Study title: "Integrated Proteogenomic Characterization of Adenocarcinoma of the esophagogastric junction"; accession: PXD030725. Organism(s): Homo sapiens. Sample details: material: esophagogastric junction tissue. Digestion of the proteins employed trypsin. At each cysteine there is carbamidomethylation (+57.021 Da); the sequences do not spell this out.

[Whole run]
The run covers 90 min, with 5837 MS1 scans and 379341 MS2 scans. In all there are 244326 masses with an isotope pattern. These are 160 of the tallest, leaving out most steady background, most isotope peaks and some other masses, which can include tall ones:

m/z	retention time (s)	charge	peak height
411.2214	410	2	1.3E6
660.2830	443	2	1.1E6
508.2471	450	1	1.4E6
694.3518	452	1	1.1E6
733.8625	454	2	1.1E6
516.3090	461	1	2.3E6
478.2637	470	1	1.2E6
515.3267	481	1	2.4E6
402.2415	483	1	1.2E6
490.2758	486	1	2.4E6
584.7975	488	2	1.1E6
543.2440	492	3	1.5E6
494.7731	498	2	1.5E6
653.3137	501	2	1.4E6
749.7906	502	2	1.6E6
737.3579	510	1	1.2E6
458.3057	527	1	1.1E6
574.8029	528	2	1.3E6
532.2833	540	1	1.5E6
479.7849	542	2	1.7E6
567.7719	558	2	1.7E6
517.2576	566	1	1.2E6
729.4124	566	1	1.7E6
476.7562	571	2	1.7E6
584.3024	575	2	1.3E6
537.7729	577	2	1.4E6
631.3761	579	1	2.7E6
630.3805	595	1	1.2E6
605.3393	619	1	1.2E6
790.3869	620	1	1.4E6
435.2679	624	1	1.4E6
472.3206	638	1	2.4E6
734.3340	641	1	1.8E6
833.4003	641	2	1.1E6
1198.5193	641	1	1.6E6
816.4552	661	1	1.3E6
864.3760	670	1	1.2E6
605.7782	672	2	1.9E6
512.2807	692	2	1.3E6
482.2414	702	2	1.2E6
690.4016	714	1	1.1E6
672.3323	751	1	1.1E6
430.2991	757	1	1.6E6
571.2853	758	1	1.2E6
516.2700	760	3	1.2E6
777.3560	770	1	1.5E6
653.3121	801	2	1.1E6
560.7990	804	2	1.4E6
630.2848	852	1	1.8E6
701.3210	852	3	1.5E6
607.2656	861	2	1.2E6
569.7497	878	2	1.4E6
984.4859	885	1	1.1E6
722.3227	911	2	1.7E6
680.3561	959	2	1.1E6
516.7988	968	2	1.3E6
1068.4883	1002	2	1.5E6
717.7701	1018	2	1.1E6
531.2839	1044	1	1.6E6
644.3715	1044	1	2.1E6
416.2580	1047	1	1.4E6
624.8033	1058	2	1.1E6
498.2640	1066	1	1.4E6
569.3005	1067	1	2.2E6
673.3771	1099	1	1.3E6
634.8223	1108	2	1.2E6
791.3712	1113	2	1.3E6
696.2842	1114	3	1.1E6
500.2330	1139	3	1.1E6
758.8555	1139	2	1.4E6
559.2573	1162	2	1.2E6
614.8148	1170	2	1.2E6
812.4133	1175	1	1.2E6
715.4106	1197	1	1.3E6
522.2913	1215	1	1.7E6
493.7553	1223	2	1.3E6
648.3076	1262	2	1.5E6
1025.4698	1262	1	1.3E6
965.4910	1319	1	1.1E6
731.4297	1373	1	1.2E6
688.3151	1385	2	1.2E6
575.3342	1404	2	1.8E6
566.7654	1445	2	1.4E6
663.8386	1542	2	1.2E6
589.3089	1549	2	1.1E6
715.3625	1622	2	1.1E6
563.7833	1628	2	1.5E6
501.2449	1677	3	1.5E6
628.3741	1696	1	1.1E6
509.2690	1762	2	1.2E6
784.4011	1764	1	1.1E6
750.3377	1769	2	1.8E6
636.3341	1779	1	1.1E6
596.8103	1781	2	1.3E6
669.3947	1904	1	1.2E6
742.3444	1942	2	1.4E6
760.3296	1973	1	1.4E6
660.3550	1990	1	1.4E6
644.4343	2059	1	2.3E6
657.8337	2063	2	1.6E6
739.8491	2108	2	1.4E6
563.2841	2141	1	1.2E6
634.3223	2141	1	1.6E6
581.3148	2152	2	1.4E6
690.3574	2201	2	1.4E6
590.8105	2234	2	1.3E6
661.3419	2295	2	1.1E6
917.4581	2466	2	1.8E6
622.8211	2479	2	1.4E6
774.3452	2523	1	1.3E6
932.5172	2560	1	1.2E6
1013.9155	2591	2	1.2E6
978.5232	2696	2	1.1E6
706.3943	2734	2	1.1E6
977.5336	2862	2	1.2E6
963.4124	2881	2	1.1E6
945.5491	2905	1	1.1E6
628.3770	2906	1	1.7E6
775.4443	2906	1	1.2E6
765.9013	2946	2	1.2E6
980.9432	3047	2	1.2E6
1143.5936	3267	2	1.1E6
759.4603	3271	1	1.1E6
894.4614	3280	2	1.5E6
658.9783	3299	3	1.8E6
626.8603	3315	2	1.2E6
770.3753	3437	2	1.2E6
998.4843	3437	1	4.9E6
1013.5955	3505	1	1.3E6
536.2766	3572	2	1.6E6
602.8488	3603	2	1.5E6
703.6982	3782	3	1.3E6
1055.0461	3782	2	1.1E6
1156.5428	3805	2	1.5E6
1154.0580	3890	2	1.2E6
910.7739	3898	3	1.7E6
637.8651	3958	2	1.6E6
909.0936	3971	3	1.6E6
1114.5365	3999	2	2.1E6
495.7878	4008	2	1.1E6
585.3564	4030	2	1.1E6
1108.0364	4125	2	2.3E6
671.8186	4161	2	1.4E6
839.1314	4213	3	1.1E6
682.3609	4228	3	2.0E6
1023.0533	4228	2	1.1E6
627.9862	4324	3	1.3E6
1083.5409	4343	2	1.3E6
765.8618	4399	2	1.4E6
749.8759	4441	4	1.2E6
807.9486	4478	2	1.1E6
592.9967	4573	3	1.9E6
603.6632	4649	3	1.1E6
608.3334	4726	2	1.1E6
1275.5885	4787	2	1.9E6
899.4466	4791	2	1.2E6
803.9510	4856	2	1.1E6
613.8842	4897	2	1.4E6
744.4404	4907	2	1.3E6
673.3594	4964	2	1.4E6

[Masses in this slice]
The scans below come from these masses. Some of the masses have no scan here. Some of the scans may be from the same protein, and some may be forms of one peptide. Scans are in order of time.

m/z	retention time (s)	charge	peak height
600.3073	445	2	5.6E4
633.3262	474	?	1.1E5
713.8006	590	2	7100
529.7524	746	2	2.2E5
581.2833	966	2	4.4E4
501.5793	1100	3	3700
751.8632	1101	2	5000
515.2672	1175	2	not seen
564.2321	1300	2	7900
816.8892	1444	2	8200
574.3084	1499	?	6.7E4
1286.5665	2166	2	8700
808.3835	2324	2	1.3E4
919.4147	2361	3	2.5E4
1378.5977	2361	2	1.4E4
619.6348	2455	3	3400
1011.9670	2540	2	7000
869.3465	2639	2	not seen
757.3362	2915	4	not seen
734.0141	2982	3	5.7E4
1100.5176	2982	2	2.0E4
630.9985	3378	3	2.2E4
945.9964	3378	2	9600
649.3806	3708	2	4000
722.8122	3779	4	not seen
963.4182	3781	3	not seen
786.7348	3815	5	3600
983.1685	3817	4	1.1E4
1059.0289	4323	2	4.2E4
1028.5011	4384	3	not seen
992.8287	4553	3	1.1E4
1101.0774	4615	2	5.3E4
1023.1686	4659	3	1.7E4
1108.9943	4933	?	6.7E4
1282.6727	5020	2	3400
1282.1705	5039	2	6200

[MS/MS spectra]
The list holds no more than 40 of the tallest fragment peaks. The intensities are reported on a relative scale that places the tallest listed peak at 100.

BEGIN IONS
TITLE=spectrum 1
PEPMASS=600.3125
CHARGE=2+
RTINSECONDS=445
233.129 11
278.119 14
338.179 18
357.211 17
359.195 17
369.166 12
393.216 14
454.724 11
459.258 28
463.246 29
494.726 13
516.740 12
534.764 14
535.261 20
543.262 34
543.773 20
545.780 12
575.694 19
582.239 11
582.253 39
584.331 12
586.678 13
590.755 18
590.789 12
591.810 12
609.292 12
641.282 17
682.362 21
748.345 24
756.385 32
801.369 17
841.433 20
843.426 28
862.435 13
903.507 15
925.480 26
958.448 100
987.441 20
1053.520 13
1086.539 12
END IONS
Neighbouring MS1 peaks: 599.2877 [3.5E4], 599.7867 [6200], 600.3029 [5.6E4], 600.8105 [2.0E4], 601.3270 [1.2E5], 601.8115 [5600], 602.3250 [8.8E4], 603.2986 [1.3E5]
ID: LKDSPQTAPDK
Chance of being right: 99%
From: Mucin-6 (MUC6, Q6W4X9)
Peak labels: 958.45 [y9], 756.39 [y7], 843.43 [y8], 535.26 [y10-NH3²⁺], 543.77 [y10²⁺], 841.43 [b8], 357.21 [b3], 359.20 [y3], 534.76 [y10-H2O²⁺], 1053.52 [b10], 1086.54 [y10], 591.81 [parent-NH3²⁺]

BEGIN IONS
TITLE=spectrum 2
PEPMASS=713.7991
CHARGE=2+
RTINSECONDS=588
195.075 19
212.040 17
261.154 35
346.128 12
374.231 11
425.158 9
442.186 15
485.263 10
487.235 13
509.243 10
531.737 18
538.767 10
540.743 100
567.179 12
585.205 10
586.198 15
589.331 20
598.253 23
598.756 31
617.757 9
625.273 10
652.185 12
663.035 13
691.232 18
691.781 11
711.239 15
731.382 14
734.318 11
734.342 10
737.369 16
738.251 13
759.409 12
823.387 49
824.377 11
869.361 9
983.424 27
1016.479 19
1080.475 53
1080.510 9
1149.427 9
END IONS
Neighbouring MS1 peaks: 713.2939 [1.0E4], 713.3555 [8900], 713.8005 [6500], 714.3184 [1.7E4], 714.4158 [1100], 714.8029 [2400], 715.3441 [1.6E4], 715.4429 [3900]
ID: ETDPCSM(ox)SQLNK as its M+1 isotope
Chance of being right: 99%
From: Mucin-6 (MUC6, Q6W4X9)
Peak labels: 540.74 [y9²⁺], 1080.48 [y9], 823.39 [y7], 261.15 [y2], 598.76 [y10²⁺+i], 983.42 [y8], 598.25 [y10²⁺], 589.33 [y5], 1016.48 [y9-CH4SO], 531.74 [y9-H2O²⁺], 346.13 [b3], 585.21 [b5-H2O], 485.26 [y4-NH3], 425.16 [b4-H2O]

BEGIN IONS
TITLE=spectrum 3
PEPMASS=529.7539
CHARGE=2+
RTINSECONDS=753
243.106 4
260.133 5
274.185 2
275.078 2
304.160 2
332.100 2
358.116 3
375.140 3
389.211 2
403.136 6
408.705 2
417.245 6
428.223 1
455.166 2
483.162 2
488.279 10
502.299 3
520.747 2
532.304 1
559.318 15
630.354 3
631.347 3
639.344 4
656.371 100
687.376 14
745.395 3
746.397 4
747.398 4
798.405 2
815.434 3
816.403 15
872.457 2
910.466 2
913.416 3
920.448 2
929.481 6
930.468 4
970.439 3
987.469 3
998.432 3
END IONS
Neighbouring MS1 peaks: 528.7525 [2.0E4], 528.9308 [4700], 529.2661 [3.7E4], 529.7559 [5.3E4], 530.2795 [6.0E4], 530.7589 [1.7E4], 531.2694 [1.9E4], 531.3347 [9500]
ID: AGNCPAALER
Chance of being right: 99%
From: Mucin-6 (MUC6, Q6W4X9)
Peak labels: 656.37 [y6], 559.32 [y5], 816.40 [y7], 488.28 [y4], 417.25 [y3], 403.14 [b4], 243.11 [b3], 639.34 [y6-NH3], 970.44 [y9-NH3], 913.42 [y8-NH3], 987.47 [y9], 408.71 [y7²⁺], 520.75 [parent-H2O²⁺], 304.16 [y2], 332.10 [int(GNC)], 275.08 [int(NC)], 798.41 [y7-H2O], 483.16 [b5-NH3]
Apparently also in the isolation window: GAGGQGQLDVR, charge 2, m/z 529.27; its peaks: 274.19 [y2], 389.21 [y3], 502.30 [y4], 630.35 [y5], 687.38 [y6], 815.43 [y7], 872.46 [y8], 929.48 [y9]

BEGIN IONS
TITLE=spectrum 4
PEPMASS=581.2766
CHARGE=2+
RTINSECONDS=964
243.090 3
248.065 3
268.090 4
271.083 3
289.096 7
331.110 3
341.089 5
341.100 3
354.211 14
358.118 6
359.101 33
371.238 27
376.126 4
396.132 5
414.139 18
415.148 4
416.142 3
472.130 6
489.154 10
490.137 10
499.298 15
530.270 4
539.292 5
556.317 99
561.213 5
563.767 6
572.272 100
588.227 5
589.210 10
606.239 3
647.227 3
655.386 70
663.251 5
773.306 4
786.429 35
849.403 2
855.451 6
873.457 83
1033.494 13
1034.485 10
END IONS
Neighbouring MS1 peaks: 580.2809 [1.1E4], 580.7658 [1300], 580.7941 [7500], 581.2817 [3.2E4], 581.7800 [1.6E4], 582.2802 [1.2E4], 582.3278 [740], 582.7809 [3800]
ID: QCSMVGQPVR
Chance of being right: 99%
From: Mucin-6 (MUC6, Q6W4X9)
Peak labels: 572.27 [parent-H2O²⁺], 556.32 [y5], 873.46 [y8], 655.39 [y6], 786.43 [y7], 359.10 [b3-NH3], 371.24 [y3], 499.30 [y4], 354.21 [y3-NH3], 1033.49 [y9], 589.21 [b5-NH3], 489.15 [b4-H2O], 490.14 [b4-NH3], 289.10 [b2], 358.12 [b3-H2O], 855.45 [y8-H2O], 663.25 [b6], 588.23 [b5-H2O], 539.29 [y5-NH3], 773.31 [b7-H2O], 376.13 [b3], 606.24 [b5], 271.08 [b2-H2O]

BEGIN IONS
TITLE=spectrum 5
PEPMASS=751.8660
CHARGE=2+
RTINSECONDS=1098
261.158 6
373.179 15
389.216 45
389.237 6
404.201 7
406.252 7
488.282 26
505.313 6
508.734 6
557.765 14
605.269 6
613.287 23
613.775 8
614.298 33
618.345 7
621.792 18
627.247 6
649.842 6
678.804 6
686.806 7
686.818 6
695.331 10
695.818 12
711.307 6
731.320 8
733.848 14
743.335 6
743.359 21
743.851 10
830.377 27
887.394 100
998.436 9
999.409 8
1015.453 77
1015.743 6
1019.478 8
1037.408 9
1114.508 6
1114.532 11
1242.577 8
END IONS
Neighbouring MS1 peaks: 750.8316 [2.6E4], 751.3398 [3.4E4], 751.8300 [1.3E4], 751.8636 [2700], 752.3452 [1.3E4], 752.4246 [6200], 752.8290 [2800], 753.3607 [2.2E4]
ID: LFQVQGTDSHNTR
Chance of being right: 99%
From: Villin-like protein (VILL, O15195)
Peak labels: 887.39 [y8], 1015.45 [y9], 389.22 [b3], 614.30 [y5], 830.38 [y7], 488.28 [b4], 613.29 [y11-NH3²⁺], 743.36 [parent-NH3²⁺], 621.79 [y11²⁺], 373.18 [y3-NH3], 557.77 [y10²⁺], 1114.53 [y10], 695.33 [y12²⁺], 998.44 [y9-NH3], 1242.58 [y11], 261.16 [b2], 686.82 [y12-NH3²⁺], 711.31 [y6-H2O]

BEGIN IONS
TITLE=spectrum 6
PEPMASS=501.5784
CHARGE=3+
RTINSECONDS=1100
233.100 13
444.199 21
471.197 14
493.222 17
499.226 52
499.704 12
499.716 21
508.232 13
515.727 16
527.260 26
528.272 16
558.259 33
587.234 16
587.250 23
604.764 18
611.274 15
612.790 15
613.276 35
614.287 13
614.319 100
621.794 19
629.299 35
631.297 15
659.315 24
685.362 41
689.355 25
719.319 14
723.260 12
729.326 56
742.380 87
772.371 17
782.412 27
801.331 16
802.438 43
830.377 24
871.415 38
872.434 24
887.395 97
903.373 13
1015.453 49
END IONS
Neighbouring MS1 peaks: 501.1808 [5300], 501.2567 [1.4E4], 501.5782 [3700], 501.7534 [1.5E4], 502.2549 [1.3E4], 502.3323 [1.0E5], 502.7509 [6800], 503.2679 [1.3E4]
The same neutral mass as scan 5, in a different charge state and at about the same time. Recurring here: that scan's y7, y8, y9 and y11²⁺.
ID: LFQVQGTDSHNTR
Chance of being right: 99%
From: Villin-like protein (VILL, O15195)
Peak labels: 887.40 [y8], 729.33 [y6], 499.23 [y9-H2O²⁺], 1015.45 [y9], 871.42 [b8-H2O], 613.28 [y11-NH3²⁺], 527.26 [y4], 830.38 [y7], 444.20 [y8²⁺], 499.72 [y9-NH3²⁺], 621.79 [y11²⁺], 612.79 [y11-H2O²⁺], 614.29 [b11²⁺], 508.23 [y9²⁺]

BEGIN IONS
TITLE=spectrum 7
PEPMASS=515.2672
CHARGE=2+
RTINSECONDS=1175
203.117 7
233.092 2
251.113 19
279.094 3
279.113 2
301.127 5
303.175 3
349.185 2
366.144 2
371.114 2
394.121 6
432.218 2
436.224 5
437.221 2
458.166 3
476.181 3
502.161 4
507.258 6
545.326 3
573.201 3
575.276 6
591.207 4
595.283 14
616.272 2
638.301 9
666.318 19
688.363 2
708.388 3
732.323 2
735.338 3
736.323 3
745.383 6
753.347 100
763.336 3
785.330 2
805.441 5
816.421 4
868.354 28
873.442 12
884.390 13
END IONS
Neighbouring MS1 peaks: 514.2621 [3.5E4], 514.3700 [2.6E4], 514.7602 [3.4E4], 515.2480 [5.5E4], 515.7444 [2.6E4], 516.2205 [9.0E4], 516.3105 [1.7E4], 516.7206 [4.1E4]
ID: GVGAGLEAAER
Chance of being right: 90%
From: Huntingtin-interacting protein 1 (HIP1, O00291)
Peak labels: 873.44 [y9], 745.38 [y7], 575.28 [y5], 816.42 [y8], 688.36 [y6], 437.22 [y9²⁺]
Apparently also in the isolation window: FMSAYEQR, charge 2, m/z 516.23; its peaks: 279.11 [b2], 303.18 [y2], 432.22 [y3], 595.28 [y4], 666.32 [y5], 753.35 [y6], 884.39 [y7]

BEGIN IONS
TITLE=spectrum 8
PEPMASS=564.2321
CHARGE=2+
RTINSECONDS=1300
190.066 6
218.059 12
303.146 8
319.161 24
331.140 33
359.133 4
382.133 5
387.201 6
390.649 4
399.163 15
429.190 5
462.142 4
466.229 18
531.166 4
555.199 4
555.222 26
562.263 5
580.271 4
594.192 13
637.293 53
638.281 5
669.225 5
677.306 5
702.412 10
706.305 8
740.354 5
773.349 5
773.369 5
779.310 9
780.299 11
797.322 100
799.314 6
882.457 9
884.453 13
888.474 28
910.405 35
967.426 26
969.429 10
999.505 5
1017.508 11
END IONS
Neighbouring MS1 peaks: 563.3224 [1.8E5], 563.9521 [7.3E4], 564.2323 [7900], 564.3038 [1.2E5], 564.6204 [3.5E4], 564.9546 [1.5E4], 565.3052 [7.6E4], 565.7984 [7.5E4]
ID: CGLCGNFDGK
Chance of being right: 99%
From: Mucin-6 (MUC6, Q6W4X9)
Peak labels: 797.32 [y7], 637.29 [y6], 910.41 [y8], 331.14 [b3], 555.22 [parent-H2O²⁺], 967.43 [y9], 319.16 [y3], 466.23 [y4], 399.16 [y7²⁺], 218.06 [b2], 780.30 [y7-NH3], 779.31 [y7-H2O], 303.15 [a3], 190.07 [a2], 562.26 [y5-H2O], 580.27 [y5], 390.65 [y7-NH3²⁺]

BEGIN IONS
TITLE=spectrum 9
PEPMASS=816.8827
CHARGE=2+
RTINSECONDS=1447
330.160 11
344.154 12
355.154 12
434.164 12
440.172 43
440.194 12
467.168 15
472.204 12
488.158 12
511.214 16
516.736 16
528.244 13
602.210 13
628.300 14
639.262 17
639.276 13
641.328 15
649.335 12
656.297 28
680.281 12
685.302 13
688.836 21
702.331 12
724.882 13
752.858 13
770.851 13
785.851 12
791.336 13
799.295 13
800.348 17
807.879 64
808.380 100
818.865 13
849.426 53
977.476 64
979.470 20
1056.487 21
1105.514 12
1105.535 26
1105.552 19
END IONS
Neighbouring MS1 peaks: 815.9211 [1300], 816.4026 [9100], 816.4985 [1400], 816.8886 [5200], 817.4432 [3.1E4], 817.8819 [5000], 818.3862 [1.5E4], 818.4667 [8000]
ID: QAGAEAQGAAEAFQQR
Chance of being right: 90%
From: Villin-like protein (VILL, O15195)
Peak labels: 808.38 [parent-NH3²⁺], 807.88 [parent-H2O²⁺], 977.48 [y9], 849.43 [y7], 440.17 [b5-NH3], 656.30 [b7], 1105.54 [y10], 688.84 [y13²⁺], 511.21 [b6-NH3], 628.30 [a7], 752.86 [y15²⁺], 639.28 [b7-NH3], 528.24 [b6], 649.34 [y5]

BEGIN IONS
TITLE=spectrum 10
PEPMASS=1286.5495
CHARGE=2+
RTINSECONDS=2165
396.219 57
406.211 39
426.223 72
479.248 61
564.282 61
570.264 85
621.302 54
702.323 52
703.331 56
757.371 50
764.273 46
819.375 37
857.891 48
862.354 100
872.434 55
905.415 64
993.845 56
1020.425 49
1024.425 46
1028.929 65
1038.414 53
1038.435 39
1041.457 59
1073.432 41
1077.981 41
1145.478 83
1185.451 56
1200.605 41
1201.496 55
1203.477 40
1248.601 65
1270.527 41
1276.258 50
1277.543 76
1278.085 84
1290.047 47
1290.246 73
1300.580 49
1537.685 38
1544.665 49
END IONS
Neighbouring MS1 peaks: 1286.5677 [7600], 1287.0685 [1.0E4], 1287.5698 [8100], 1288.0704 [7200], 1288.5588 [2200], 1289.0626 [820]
ID: GLCSVGQCPANQVYQECGSACVK
Chance of being right: 90%
From: Mucin-6 (MUC6, Q6W4X9)
Peak labels: 862.35 [b8], 1277.54 [parent-H2O²⁺], 564.28 [y5], 1201.50 [y10], 621.30 [y6], 702.32 [b7], 1020.43 [y9-H2O], 1077.98 [y19²⁺], 1038.44 [y9], 406.21 [y3]

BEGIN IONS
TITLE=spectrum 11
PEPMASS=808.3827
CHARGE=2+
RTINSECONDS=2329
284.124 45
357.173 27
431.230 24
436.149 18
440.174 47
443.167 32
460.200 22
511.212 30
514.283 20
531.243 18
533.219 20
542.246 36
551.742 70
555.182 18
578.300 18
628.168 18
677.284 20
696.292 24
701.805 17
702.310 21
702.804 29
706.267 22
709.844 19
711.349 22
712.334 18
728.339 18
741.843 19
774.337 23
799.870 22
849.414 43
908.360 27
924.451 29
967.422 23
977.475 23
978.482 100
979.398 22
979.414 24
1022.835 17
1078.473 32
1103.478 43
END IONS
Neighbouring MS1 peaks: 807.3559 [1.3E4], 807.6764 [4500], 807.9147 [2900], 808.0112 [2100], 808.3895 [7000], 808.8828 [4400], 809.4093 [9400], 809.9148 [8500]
ID: (pyro)-QAGAEAQGAAEAFQQR
Chance of being right: 99%
From: Villin-like protein (VILL, O15195)
Peak labels: 440.17 [b5], 849.41 [y7], 511.21 [b6], 696.29 [b8], 431.23 [y3], 977.48 [y9], 799.87 [parent-NH3²⁺], 578.30 [y4]

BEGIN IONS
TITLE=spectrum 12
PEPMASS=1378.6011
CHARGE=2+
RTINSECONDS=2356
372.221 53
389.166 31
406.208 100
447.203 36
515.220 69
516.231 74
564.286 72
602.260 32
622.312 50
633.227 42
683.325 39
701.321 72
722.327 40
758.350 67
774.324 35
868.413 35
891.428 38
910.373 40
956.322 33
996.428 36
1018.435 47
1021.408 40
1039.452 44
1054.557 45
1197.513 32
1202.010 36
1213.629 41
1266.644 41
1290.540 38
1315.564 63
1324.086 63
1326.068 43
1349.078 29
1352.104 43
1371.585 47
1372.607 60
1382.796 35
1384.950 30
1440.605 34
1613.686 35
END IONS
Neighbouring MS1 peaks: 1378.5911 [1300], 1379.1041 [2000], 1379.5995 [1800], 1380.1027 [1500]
ID: SPGLCSVGQCPANQVYQECGSACVK
Chance of being right: 90%
From: Mucin-6 (MUC6, Q6W4X9)
Peak labels: 406.21 [y3], 564.29 [y5], 701.32 [b7], 515.22 [b5], 758.35 [b8], 1326.07 [y24-H2O²⁺], 1021.41 [y9-NH3], 910.37 [y8], 683.33 [b7-H2O], 868.41 [b9-H2O], 1613.69 [y14], 602.26 [b6], 1197.51 [b12-NH3]

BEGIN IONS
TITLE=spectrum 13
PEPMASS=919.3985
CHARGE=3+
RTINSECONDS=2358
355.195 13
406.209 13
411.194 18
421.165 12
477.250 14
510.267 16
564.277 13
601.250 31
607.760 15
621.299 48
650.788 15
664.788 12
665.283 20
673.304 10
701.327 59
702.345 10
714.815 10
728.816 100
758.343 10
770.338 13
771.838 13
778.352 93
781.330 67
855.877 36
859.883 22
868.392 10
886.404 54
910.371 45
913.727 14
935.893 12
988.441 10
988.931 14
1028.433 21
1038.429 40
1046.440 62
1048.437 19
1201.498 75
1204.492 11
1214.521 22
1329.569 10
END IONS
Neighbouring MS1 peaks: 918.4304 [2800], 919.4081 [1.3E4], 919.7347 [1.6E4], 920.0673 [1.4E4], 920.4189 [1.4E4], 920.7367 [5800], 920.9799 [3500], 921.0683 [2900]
The same neutral mass as scan 12, in a different charge state and at about the same time. Shared peaks include scan 12's b7, b8, y3, y5 and y8.
ID: SPGLCSVGQCPANQVYQECGSACVK
Chance of being right: 99%
From: Mucin-6 (MUC6, Q6W4X9)
Peak labels: 1201.50 [y10], 781.33 [y7], 1046.44 [b10], 701.33 [b7], 886.40 [b9], 621.30 [y6], 910.37 [y8], 1038.43 [y9], 855.88 [y15²⁺], 601.25 [y10²⁺], 1214.52 [b12], 1028.43 [y18²⁺], 411.19 [int(PANQ)], 510.27 [int(PANQV)], 650.79 [y11²⁺], 913.73 [parent-NH3³⁺], 477.25 [y4], 564.28 [y5], 771.84 [y13²⁺], 355.20 [b4], 406.21 [y3], 935.89 [y16²⁺], 868.39 [b9-H2O], 714.82 [y12²⁺], 758.34 [b8]

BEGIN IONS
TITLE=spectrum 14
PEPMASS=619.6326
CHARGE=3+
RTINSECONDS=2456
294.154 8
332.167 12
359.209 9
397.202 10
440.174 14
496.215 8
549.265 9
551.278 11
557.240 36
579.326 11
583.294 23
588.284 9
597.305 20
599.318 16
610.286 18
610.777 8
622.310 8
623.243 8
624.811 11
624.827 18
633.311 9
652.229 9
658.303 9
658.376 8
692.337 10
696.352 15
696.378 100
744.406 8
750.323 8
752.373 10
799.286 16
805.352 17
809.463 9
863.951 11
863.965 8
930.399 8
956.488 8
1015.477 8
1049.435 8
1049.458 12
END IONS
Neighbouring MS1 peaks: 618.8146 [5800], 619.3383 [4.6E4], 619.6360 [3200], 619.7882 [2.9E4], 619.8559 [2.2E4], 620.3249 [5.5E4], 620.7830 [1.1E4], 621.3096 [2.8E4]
ID: PGEICTFQDIPSTHVR
Chance of being right: 85%
Next best: another sequence or form - 15%
From: Mucin-6 (MUC6, Q6W4X9)
Peak labels: 696.38 [y6], 557.24 [b5], 805.35 [b7], 599.32 [y5], 397.20 [b4], 809.46 [y7]

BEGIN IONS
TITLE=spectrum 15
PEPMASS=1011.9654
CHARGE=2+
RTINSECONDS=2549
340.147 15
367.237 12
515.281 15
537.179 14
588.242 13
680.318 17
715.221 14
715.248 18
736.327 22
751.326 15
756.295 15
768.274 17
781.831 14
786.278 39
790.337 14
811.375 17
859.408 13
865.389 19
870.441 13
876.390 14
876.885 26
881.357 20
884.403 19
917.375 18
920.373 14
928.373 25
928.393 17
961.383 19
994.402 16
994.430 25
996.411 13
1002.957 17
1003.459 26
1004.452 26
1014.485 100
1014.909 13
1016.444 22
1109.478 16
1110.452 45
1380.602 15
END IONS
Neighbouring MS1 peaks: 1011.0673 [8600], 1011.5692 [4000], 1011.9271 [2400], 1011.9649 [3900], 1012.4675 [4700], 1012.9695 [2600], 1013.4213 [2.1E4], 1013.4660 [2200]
ID: LASLEEEGSLENADSTAMR
Chance of being right: 85%
Next best: another sequence or form - 15%
From: Huntingtin-interacting protein 1 (HIP1, O00291)
Peak labels: 876.89 [y16²⁺+i], 1003.46 [parent-NH3²⁺], 994.43 [y9], 865.39 [y8], 811.38 [b8-H2O], 1002.96 [parent-H2O²⁺], 751.33 [y7], 1380.60 [y13], 876.39 [y16²⁺], 367.24 [b4-H2O]

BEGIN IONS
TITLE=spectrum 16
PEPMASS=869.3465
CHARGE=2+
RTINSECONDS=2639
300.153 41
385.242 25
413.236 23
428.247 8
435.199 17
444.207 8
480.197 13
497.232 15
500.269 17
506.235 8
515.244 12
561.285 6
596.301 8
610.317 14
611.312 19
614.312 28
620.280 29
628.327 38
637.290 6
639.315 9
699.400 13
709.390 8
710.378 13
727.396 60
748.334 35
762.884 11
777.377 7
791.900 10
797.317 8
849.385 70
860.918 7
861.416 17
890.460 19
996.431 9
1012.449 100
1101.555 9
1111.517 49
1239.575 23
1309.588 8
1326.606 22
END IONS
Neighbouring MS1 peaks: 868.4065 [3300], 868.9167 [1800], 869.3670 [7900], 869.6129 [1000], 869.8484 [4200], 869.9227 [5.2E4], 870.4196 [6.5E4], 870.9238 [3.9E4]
ID: YMGQMCGLCGNFDGK
Chance of being right: 60%
Next best: another sequence or form - 40%
From: Mucin-6 (MUC6, Q6W4X9), if the peptide is right
Peak labels: 620.28 [y6-NH3], 480.20 [b4], 797.32 [y7], 637.29 [y6]

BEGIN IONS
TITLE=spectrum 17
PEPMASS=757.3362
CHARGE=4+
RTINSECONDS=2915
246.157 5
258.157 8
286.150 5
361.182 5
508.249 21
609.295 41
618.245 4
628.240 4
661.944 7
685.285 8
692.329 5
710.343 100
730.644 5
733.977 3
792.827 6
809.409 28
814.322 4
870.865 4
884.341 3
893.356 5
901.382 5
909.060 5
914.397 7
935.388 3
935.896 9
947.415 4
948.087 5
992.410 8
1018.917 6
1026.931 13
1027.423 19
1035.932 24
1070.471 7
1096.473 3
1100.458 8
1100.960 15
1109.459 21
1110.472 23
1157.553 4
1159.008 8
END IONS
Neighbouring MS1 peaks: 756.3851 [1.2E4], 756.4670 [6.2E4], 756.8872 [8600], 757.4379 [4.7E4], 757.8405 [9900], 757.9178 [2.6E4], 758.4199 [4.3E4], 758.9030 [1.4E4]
ID: WVCTERPCPGHCSLEGGSFVTTFDAR
Chance of being right: 99%
From: Mucin-6 (MUC6, Q6W4X9)
Peak labels: 710.34 [y6], 609.30 [y5], 809.41 [y7], 1035.93 [b18²⁺], 508.25 [y4], 1109.46 [b19²⁺], 1027.42 [b18-NH3²⁺], 1100.96 [b19-NH3²⁺], 1026.93 [b18-H2O²⁺], 1159.01 [b20²⁺], 258.16 [a2], 992.41 [b17²⁺], 1100.46 [b19-H2O²⁺], 914.40 [y24³⁺], 661.94 [b17³⁺], 286.15 [b2], 361.18 [y3], 692.33 [y6-H2O], 246.16 [y2], 1157.55 [y11], 814.32 [b13²⁺], 870.87 [b14²⁺], 947.42 [y25³⁺], 935.39 [b15²⁺]

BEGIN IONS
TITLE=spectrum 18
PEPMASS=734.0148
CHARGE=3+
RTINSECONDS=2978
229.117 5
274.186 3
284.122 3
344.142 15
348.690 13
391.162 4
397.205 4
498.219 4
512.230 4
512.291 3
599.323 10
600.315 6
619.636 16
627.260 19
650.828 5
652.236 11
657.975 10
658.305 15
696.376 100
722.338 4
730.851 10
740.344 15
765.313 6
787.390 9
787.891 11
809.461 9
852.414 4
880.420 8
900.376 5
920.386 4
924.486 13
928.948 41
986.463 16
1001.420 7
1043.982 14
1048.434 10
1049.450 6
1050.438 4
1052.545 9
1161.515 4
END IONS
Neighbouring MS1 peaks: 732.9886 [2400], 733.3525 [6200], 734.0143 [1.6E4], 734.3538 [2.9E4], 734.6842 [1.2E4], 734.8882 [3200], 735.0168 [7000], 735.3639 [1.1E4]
Relative to scan 14, the neutral mass is about 343.15 Da heavier. Shared peaks include that scan's y5, y6 and y7. Moved by the same mass: scan 14's b4 to 740.34 (b7 here), b5 to 900.38 (b8 here).
ID: LDDPGEICTFQDIPSTHVR
Chance of being right: 99%
From: Mucin-6 (MUC6, Q6W4X9)
Peak labels: 696.38 [y6], 928.95 [y16²⁺], 627.26 [b6], 986.46 [y17²⁺], 619.64 [y16³⁺], 658.31 [y17³⁺+i], 344.14 [b3], 740.34 [b7], 1043.98 [y18²⁺], 924.49 [y8], 348.69 [y6²⁺], 787.89 [y13²⁺+i], 599.32 [y5], 657.98 [y17³⁺], 730.85 [y12²⁺], 787.39 [y13²⁺], 809.46 [y7], 1052.55 [y9], 880.42 [y15²⁺], 1001.42 [b9], 600.32 [y10²⁺], 900.38 [b8], 229.12 [b2], 650.83 [y11²⁺], 391.16 [int(FQD)], 397.21 [int(PGEI)], 498.22 [b5], 722.34 [b7-H2O], 512.29 [y4], 274.19 [y2], 284.12 [int(PGE)]

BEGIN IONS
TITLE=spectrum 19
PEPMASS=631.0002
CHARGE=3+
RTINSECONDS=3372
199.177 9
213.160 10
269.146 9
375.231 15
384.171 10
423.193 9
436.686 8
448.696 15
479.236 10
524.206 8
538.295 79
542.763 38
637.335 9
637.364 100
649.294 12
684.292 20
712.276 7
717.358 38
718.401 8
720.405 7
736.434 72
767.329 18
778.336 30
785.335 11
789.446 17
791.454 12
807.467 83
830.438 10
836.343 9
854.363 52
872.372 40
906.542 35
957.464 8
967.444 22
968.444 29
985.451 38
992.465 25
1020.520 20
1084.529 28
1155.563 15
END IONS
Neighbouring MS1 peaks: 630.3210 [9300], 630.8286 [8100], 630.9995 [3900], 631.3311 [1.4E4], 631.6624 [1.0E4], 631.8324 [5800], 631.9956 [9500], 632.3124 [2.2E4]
ID: SGVSHSETSLVAVVYLSR
Chance of being right: 99%
From: Mucin-6 (MUC6, Q6W4X9)
Peak labels: 637.36 [y5], 807.47 [y7], 538.30 [y4], 736.43 [y6], 854.36 [b9-H2O], 872.37 [b9], 542.76 [b11²⁺], 985.45 [b10], 906.54 [y8], 1084.53 [b11], 967.44 [b10-H2O], 684.29 [b7], 767.33 [b8-H2O], 375.23 [y3], 1155.56 [b12], 785.34 [b8], 213.16 [int(LV)], 384.17 [b8-H2O²⁺], 957.46 [a10], 436.69 [b9²⁺]

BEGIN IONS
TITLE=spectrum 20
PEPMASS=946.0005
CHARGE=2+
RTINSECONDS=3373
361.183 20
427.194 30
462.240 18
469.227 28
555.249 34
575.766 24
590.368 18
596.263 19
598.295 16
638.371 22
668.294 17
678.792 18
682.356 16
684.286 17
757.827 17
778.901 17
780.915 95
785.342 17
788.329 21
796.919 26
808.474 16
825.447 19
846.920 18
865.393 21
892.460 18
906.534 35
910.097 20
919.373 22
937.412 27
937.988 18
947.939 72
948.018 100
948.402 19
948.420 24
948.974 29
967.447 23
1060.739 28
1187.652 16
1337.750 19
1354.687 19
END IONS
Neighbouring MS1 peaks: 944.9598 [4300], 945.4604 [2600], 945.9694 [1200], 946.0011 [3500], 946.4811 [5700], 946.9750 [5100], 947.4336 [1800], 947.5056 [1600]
Same neutral mass as scan 19, in a different charge state and at about the same time. The peaks in common include scan 19's b7, b8 and y8.
ID: SGVSHSETSLVAVVYLSR
Chance of being right: 90%
From: Mucin-6 (MUC6, Q6W4X9)
Peak labels: 780.92 [y14²⁺], 906.53 [y8], 555.25 [b6], 967.45 [b10-H2O], 684.29 [b7], 785.34 [b8]

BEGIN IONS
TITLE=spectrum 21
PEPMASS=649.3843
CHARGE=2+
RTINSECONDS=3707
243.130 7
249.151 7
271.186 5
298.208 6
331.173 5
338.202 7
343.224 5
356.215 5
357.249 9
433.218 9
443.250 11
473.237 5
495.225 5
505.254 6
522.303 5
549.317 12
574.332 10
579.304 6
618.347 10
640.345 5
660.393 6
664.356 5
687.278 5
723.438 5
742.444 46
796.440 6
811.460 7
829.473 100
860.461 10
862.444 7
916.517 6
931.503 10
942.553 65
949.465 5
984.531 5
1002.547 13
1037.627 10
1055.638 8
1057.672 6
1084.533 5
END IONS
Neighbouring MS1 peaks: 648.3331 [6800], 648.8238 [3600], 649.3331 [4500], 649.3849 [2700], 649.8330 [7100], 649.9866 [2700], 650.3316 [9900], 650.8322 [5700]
ID: ELILSGTLNPIK
Chance of being right: 90%
From: Protein prenyltransferase alpha subunit repeat-containing protein 1 (PTAR1, Q7Z6K3)
Peak labels: 829.47 [y8], 942.55 [y9], 742.44 [y7], 1037.63 [y10-H2O], 357.25 [y3], 1055.64 [y10], 243.13 [b2], 811.46 [y8-H2O], 338.20 [b3-H2O], 356.22 [b3]

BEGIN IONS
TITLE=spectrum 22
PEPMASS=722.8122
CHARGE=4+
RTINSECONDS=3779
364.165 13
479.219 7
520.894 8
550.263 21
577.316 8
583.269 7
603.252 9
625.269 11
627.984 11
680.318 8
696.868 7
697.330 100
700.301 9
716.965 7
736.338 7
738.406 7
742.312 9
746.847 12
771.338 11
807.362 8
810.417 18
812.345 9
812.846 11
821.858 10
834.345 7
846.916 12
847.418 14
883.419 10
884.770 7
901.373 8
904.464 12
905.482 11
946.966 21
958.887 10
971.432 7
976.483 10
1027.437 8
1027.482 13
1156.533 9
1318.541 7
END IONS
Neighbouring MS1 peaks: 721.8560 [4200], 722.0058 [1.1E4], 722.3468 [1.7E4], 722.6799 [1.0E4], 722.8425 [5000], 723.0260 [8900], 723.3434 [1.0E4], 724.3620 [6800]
ID: FSTFDHHVYDFSGTCNYIFAATCK
Chance of being right: 90%
From: Mucin-6 (MUC6, Q6W4X9)
Peak labels: 697.33 [y6], 550.26 [y5], 810.42 [y7], 812.85 [b14-H2O²⁺+i], 625.27 [b10²⁺], 812.35 [b14-H2O²⁺], 742.31 [b12²⁺], 901.37 [b15²⁺], 680.32 [y6-NH3], 479.22 [y4], 971.43 [b8]

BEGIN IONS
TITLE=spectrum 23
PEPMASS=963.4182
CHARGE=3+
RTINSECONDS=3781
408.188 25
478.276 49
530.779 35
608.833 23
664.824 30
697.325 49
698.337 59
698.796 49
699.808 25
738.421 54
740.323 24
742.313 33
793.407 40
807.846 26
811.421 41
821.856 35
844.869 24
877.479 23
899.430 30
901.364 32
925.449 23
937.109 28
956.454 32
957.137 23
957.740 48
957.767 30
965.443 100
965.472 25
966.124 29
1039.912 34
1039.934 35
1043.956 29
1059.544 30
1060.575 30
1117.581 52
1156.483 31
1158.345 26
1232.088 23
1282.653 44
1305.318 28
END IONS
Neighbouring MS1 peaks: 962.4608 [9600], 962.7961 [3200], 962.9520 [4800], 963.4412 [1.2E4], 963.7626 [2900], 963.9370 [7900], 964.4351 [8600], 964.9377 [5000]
The same neutral mass as scan 22, at another charge and at about the same time. The peaks in common include that scan's b12²⁺, b15²⁺ and y6.
ID: FSTFDHHVYDFSGTCNYIFAATCK
Chance of being right: 85%
Next best: another sequence or form - 15%
From: Mucin-6 (MUC6, Q6W4X9)
Peak labels: 698.80 [b11²⁺], 697.33 [y6], 957.74 [parent-NH3³⁺], 1039.91 [b17²⁺], 742.31 [b12²⁺], 901.36 [b15²⁺], 956.45 [y8-NH3], 408.19 [y3]

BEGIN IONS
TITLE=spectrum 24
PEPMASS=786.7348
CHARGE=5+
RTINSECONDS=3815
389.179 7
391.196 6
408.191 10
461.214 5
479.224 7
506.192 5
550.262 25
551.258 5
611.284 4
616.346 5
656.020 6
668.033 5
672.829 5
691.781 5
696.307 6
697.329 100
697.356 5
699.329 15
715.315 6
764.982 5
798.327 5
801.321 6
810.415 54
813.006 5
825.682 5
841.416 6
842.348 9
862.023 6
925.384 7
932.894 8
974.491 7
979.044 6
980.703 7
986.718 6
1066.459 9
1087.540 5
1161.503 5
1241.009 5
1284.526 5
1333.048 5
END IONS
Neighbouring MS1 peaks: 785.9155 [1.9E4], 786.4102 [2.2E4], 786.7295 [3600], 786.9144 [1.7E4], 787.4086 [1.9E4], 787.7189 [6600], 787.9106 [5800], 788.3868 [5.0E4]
Against scan 22, this peptide measures about 1041.42 Da heavier. Shared peaks include that scan's y4, y5, y6 and y7.
ID: GQCSTWGAGHFSTFDHHVYDFSGTCNYIFAATCK
Chance of being right: 60%
Next best: another sequence or form - 40%
From: Mucin-6 (MUC6, Q6W4X9), if the peptide is right
Peak labels: 697.33 [y6], 810.42 [y7], 550.26 [y5], 408.19 [y3], 842.35 [b22³⁺], 479.22 [y4], 391.20 [int(NYI)], 461.21 [y4-H2O], 1333.05 [b24-H2O²⁺]

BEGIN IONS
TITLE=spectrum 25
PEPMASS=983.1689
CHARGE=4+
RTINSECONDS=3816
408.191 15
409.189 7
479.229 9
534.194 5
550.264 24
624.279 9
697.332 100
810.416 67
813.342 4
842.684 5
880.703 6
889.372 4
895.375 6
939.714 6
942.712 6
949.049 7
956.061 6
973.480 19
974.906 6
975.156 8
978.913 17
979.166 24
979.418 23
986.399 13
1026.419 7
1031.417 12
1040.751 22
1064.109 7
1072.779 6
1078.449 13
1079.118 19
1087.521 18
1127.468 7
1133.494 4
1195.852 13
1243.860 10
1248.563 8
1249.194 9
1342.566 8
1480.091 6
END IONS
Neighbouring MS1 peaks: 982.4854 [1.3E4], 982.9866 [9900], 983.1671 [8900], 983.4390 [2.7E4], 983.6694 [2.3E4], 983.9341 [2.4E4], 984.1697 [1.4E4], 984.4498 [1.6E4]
Against scan 22, the neutral mass is about 1041.43 Da heavier. Recurring here: scan 22's y4, y5, y6 and y7.
ID: GQCSTWGAGHFSTFDHHVYDFSGTCNYIFAATCK
Chance of being right: 90%
From: Mucin-6 (MUC6, Q6W4X9)
Peak labels: 697.33 [y6], 810.42 [y7], 979.17 [parent-NH3⁴⁺+i], 550.26 [y5], 979.42 [parent-NH3⁴⁺+2i], 1040.75 [b27³⁺], 973.48 [y8], 1087.52 [y9], 978.91 [parent-NH3⁴⁺], 408.19 [y3], 1078.45 [b28³⁺], 986.40 [b26³⁺], 624.28 [y10²⁺], 479.23 [y4], 1127.47 [b29³⁺], 534.19 [b5], 813.34 [b21³⁺]

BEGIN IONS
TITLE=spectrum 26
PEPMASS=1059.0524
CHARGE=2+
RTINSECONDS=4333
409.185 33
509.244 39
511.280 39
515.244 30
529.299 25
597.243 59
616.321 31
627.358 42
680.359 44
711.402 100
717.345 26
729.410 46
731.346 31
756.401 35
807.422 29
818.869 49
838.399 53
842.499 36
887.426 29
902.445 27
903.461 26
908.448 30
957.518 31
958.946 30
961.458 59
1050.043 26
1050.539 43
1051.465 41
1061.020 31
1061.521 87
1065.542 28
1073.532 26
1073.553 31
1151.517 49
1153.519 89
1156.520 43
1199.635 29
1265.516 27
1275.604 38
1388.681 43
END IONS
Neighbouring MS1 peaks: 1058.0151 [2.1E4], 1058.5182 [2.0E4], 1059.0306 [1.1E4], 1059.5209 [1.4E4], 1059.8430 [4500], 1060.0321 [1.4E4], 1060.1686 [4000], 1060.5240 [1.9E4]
ID: SLISQTVIDSSVMEQNPLR
Chance of being right: 99%
From: Protein prenyltransferase alpha subunit repeat-containing protein 1 (PTAR1, Q7Z6K3)
Peak labels: 711.40 [b7-H2O], 729.41 [b7], 1388.68 [y12], 1050.54 [parent-NH3²⁺], 627.36 [y5], 511.28 [b5-H2O], 1275.60 [y11], 842.50 [b8], 756.40 [y6], 957.52 [b9], 887.43 [y7], 902.45 [y16²⁺], 1050.04 [parent-H2O²⁺], 1073.53 [y9], 529.30 [b5]

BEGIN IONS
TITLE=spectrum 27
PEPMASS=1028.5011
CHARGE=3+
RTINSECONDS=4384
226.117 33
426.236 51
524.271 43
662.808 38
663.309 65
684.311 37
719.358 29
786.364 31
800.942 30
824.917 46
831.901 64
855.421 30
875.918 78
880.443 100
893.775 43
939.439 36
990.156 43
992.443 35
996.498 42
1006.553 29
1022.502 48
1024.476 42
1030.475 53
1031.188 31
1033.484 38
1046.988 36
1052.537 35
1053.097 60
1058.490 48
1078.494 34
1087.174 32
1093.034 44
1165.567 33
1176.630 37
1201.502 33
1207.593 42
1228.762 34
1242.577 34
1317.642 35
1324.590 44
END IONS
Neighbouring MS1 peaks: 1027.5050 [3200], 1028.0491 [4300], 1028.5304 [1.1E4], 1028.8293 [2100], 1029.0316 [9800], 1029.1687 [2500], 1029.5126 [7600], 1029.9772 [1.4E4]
ID: FHGTCTYILLQSPQLPEDGALM(ox)AVYDK
Chance of being right: 90%
From: Mucin-6 (MUC6, Q6W4X9)
Peak labels: 880.44 [b15²⁺], 831.90 [y15²⁺], 426.24 [int(LQSP)], 1022.50 [parent-H2O³⁺], 1324.59 [y12], 524.27 [y4], 662.81 [y12²⁺], 939.44 [y17²⁺], 1317.64 [b11-NH3], 1052.54 [y19²⁺], 855.42 [y7], 719.36 [y13²⁺]

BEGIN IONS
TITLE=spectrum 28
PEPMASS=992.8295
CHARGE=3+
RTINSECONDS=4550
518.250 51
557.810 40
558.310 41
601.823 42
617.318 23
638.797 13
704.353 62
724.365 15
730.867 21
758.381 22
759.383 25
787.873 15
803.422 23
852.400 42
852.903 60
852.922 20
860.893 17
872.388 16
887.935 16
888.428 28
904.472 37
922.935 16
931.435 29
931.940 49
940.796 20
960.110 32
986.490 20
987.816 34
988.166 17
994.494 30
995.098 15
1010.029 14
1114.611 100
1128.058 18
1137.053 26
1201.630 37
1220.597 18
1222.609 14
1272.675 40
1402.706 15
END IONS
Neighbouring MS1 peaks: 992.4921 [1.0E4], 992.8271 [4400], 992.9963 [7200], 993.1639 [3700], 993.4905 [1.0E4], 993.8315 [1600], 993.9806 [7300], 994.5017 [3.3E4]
ID: LHLQSTDYGNFLANEASPLTVSVIDDR as its M+1 isotope
Chance of being right: 90%
From: V-type proton ATPase subunit d 1 (ATP6V0D1, P61421)
Peak labels: 1114.61 [y10], 704.35 [y6], 852.90 [b15²⁺+i], 518.25 [y4], 931.94 [b17²⁺+i], 852.40 [b15²⁺], 558.31 [y10²⁺+i], 557.81 [y10²⁺], 1272.68 [y12], 904.47 [y8], 1201.63 [y11], 931.44 [b17²⁺], 803.42 [y7], 617.32 [y5], 758.38 [y14²⁺], 730.87 [b13²⁺], 986.49 [parent-H2O³⁺], 1220.60 [b23-H2O²⁺], 1128.06 [b21-NH3²⁺], 922.94 [b17-NH3²⁺], 887.94 [b16²⁺], 787.87 [b14²⁺], 638.80 [b11²⁺]

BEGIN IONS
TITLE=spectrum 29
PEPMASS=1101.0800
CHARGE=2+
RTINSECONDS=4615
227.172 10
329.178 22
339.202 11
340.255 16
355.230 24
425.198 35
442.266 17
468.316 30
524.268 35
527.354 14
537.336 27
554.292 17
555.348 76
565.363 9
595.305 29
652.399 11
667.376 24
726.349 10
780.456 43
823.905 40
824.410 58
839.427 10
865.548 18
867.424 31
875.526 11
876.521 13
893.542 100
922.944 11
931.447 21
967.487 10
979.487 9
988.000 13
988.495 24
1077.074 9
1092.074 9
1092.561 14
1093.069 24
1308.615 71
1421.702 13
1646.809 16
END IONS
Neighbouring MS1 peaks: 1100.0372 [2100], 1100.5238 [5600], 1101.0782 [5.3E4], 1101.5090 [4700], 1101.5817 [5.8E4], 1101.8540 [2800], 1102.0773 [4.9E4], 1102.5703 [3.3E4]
ID: ILLQSPQLPEDGALMAVYDK
Chance of being right: 99%
From: Mucin-6 (MUC6, Q6W4X9)
Peak labels: 893.54 [b8], 555.35 [b5], 1308.62 [y12], 824.41 [y15²⁺+i], 780.46 [b7], 823.91 [y15²⁺], 425.20 [y3], 524.27 [y4], 867.42 [y16²⁺], 468.32 [b4], 595.31 [y5], 537.34 [b5-H2O], 355.23 [int(LLQ)], 1093.07 [parent-NH3²⁺+i], 988.50 [y18²⁺+i], 329.18 [int(LQS)], 931.45 [y17²⁺], 865.55 [a8], 442.27 [int(LLQS)], 340.26 [b3], 1646.81 [y15], 1092.56 [parent-NH3²⁺], 527.35 [a5], 876.52 [b8-NH3], 988.00 [y18²⁺], 1421.70 [y13], 339.20 [int(PQL)], 922.94 [y17-NH3²⁺], 875.53 [b8-H2O], 652.40 [b6], 227.17 [b2], 967.49 [y9], 726.35 [y6], 839.43 [y7], 1092.07 [parent-H2O²⁺], 979.49 [y18-NH3²⁺]

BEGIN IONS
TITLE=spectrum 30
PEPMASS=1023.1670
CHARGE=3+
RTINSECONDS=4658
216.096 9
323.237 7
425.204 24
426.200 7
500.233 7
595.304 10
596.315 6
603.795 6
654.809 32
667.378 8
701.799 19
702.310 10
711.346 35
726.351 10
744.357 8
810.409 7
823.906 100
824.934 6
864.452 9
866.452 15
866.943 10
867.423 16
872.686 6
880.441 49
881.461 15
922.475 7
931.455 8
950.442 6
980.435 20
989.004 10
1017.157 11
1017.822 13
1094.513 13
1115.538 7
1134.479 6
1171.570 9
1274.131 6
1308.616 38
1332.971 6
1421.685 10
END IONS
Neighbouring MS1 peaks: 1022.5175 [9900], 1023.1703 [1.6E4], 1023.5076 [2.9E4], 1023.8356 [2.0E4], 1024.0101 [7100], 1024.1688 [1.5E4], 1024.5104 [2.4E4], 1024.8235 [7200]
Against scan 27, this peptide measures about 16.00 Da lighter. Shared peaks include that scan's b15²⁺. Moved by the same mass, divided by the ion's charge: scan 27's y12 to 1308.62, y12²⁺ to 654.81, y17²⁺ to 931.46.
ID: FHGTCTYILLQSPQLPEDGALMAVYDK
Chance of being right: 90%
From: Mucin-6 (MUC6, Q6W4X9)
Peak labels: 823.91 [b14²⁺], 880.44 [b15²⁺], 1308.62 [y12], 711.35 [b12²⁺], 654.81 [y12²⁺], 425.20 [y3], 980.44 [b8], 867.42 [y16²⁺], 1017.16 [parent-H2O³⁺], 1421.69 [b12], 595.30 [y5], 726.35 [y6], 216.10 [int(QS)], 1171.57 [b21²⁺], 931.46 [y17²⁺], 603.80 [b10²⁺]

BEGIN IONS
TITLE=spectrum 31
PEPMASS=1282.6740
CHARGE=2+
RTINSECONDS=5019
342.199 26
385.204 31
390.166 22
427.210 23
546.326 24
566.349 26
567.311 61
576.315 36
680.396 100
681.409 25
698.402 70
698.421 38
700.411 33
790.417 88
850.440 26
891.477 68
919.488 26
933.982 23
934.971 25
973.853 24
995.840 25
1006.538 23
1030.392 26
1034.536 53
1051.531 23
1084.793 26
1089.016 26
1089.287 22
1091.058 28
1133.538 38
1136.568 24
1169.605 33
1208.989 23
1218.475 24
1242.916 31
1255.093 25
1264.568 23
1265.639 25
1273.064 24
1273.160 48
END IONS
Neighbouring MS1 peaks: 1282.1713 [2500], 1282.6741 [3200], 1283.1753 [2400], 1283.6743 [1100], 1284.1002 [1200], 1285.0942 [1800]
ID: DIGVISLPYTSN(deam)GLQITPFGQSVR as its M+1 isotope
Chance of being right: 40%
Next best: DIGVISLPYTSNGLQITPFGQSVR as its M+2 isotope - 20%; another sequence or form - 40%
Deamidation and a 13C precursor both add about 1 Da.
From: Mucin-6 (MUC6, Q6W4X9), if the peptide is right
Peak labels for the leading candidate: 680.40 [b7-H2O], 790.42 [y7], 698.40 [b7], 891.48 [y8], 567.31 [b6-H2O], 1273.16 [parent-H2O²⁺], 385.20 [b4]

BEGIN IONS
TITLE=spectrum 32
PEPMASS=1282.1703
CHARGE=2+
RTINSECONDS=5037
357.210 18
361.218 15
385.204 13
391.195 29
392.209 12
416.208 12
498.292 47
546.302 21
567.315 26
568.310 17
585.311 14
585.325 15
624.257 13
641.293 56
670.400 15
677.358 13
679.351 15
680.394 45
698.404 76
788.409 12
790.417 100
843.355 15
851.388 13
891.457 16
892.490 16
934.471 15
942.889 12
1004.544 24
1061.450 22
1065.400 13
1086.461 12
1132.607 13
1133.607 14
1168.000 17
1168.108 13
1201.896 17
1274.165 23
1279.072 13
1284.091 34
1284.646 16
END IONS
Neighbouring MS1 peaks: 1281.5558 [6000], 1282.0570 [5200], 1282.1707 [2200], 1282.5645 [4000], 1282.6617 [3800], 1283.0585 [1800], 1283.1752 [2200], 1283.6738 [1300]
ID: DIGVISLPYTSN(deam)GLQITPFGQSVR
Chance of being right: 75%
Next best: DIGVISLPYTSNGLQITPFGQSVR as its M+1 isotope - 15%; another sequence or form - 10%
From: Mucin-6 (MUC6, Q6W4X9)
Peak labels for the leading candidate: 790.42 [y7], 698.40 [b7], 498.29 [b5], 680.39 [b7-H2O], 567.32 [b6-H2O], 1004.54 [y9], 546.30 [y5], 357.21 [a4], 891.46 [y8], 585.33 [b6], 361.22 [y3], 1133.61 [y10+i], 385.20 [b4], 1132.61 [y10], 1168.11 [y22²⁺]

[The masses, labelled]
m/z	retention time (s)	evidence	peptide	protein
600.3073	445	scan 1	LKDSPQTAPDK	MUC6
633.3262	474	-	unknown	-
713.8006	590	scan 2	ETDPCSM(ox)SQLNK as its M+1 isotope	MUC6
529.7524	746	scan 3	AGNCPAALER	MUC6
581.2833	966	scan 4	QCSMVGQPVR	MUC6
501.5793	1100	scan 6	LFQVQGTDSHNTR	VILL
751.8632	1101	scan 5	LFQVQGTDSHNTR	VILL
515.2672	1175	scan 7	GVGAGLEAAER	HIP1
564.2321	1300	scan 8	CGLCGNFDGK	MUC6
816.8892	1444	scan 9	QAGAEAQGAAEAFQQR	VILL
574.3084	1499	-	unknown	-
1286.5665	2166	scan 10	GLCSVGQCPANQVYQECGSACVK	MUC6
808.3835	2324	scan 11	(pyro)-QAGAEAQGAAEAFQQR	VILL
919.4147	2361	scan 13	SPGLCSVGQCPANQVYQECGSACVK	MUC6
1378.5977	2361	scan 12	SPGLCSVGQCPANQVYQECGSACVK	MUC6
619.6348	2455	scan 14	PGEICTFQDIPSTHVR	MUC6
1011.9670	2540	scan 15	LASLEEEGSLENADSTAMR	HIP1
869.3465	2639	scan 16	YMGQMCGLCGNFDGK (uncertain)	MUC6, if the peptide is right
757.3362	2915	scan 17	WVCTERPCPGHCSLEGGSFVTTFDAR	MUC6
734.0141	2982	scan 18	LDDPGEICTFQDIPSTHVR	MUC6
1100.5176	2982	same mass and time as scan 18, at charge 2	LDDPGEICTFQDIPSTHVR	MUC6
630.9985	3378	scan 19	SGVSHSETSLVAVVYLSR	MUC6
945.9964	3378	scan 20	SGVSHSETSLVAVVYLSR	MUC6
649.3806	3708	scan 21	ELILSGTLNPIK	PTAR1
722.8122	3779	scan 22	FSTFDHHVYDFSGTCNYIFAATCK	MUC6
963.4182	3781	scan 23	FSTFDHHVYDFSGTCNYIFAATCK	MUC6
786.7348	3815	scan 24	GQCSTWGAGHFSTFDHHVYDFSGTCNYIFAATCK (uncertain)	MUC6, if the peptide is right
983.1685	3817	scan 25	GQCSTWGAGHFSTFDHHVYDFSGTCNYIFAATCK	MUC6
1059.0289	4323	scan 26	SLISQTVIDSSVMEQNPLR	PTAR1
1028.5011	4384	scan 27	FHGTCTYILLQSPQLPEDGALM(ox)AVYDK	MUC6
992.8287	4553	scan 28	LHLQSTDYGNFLANEASPLTVSVIDDR as its M+1 isotope	ATP6V0D1
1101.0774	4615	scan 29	ILLQSPQLPEDGALMAVYDK	MUC6
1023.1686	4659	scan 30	FHGTCTYILLQSPQLPEDGALMAVYDK	MUC6
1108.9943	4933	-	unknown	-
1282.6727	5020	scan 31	DIGVISLPYTSN(deam)GLQITPFGQSVR as its M+1 isotope (only a guess)	MUC6, if the peptide is right
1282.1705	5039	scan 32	DIGVISLPYTSN(deam)GLQITPFGQSVR (modification uncertain)	MUC6

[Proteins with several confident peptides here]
- Scans 1, 2, 3, 4, 8, 10, 12, 13, 14, 17, 18, 19, 20, 22, 23, 25, 27, 29, 30 and 32: 16 peptides of Mucin-6 (MUC6, Q6W4X9). These scans cover residues 32-76, 117-140, 173-182, 206-224, 280-289, 293-317, 386-411, 415-459 and 564-585 of its 2439 residues. Scans 16, 24 and 31 may belong here too.
- Scans 5, 6, 9 and 11: 2 peptides of Villin-like protein (VILL, O15195). These scans cover residues 67-82 and 510-522 of its 856 residues.
- Scans 7 and 15: 2 peptides of Huntingtin-interacting protein 1 (HIP1, O00291). These scans cover residues 23-33 and 736-754 of its 1037 residues.
- Scans 21 and 26: 2 peptides of Protein prenyltransferase alpha subunit repeat-containing protein 1 (PTAR1, Q7Z6K3). These scans cover residues 110-121 and 246-264 of its 402 residues.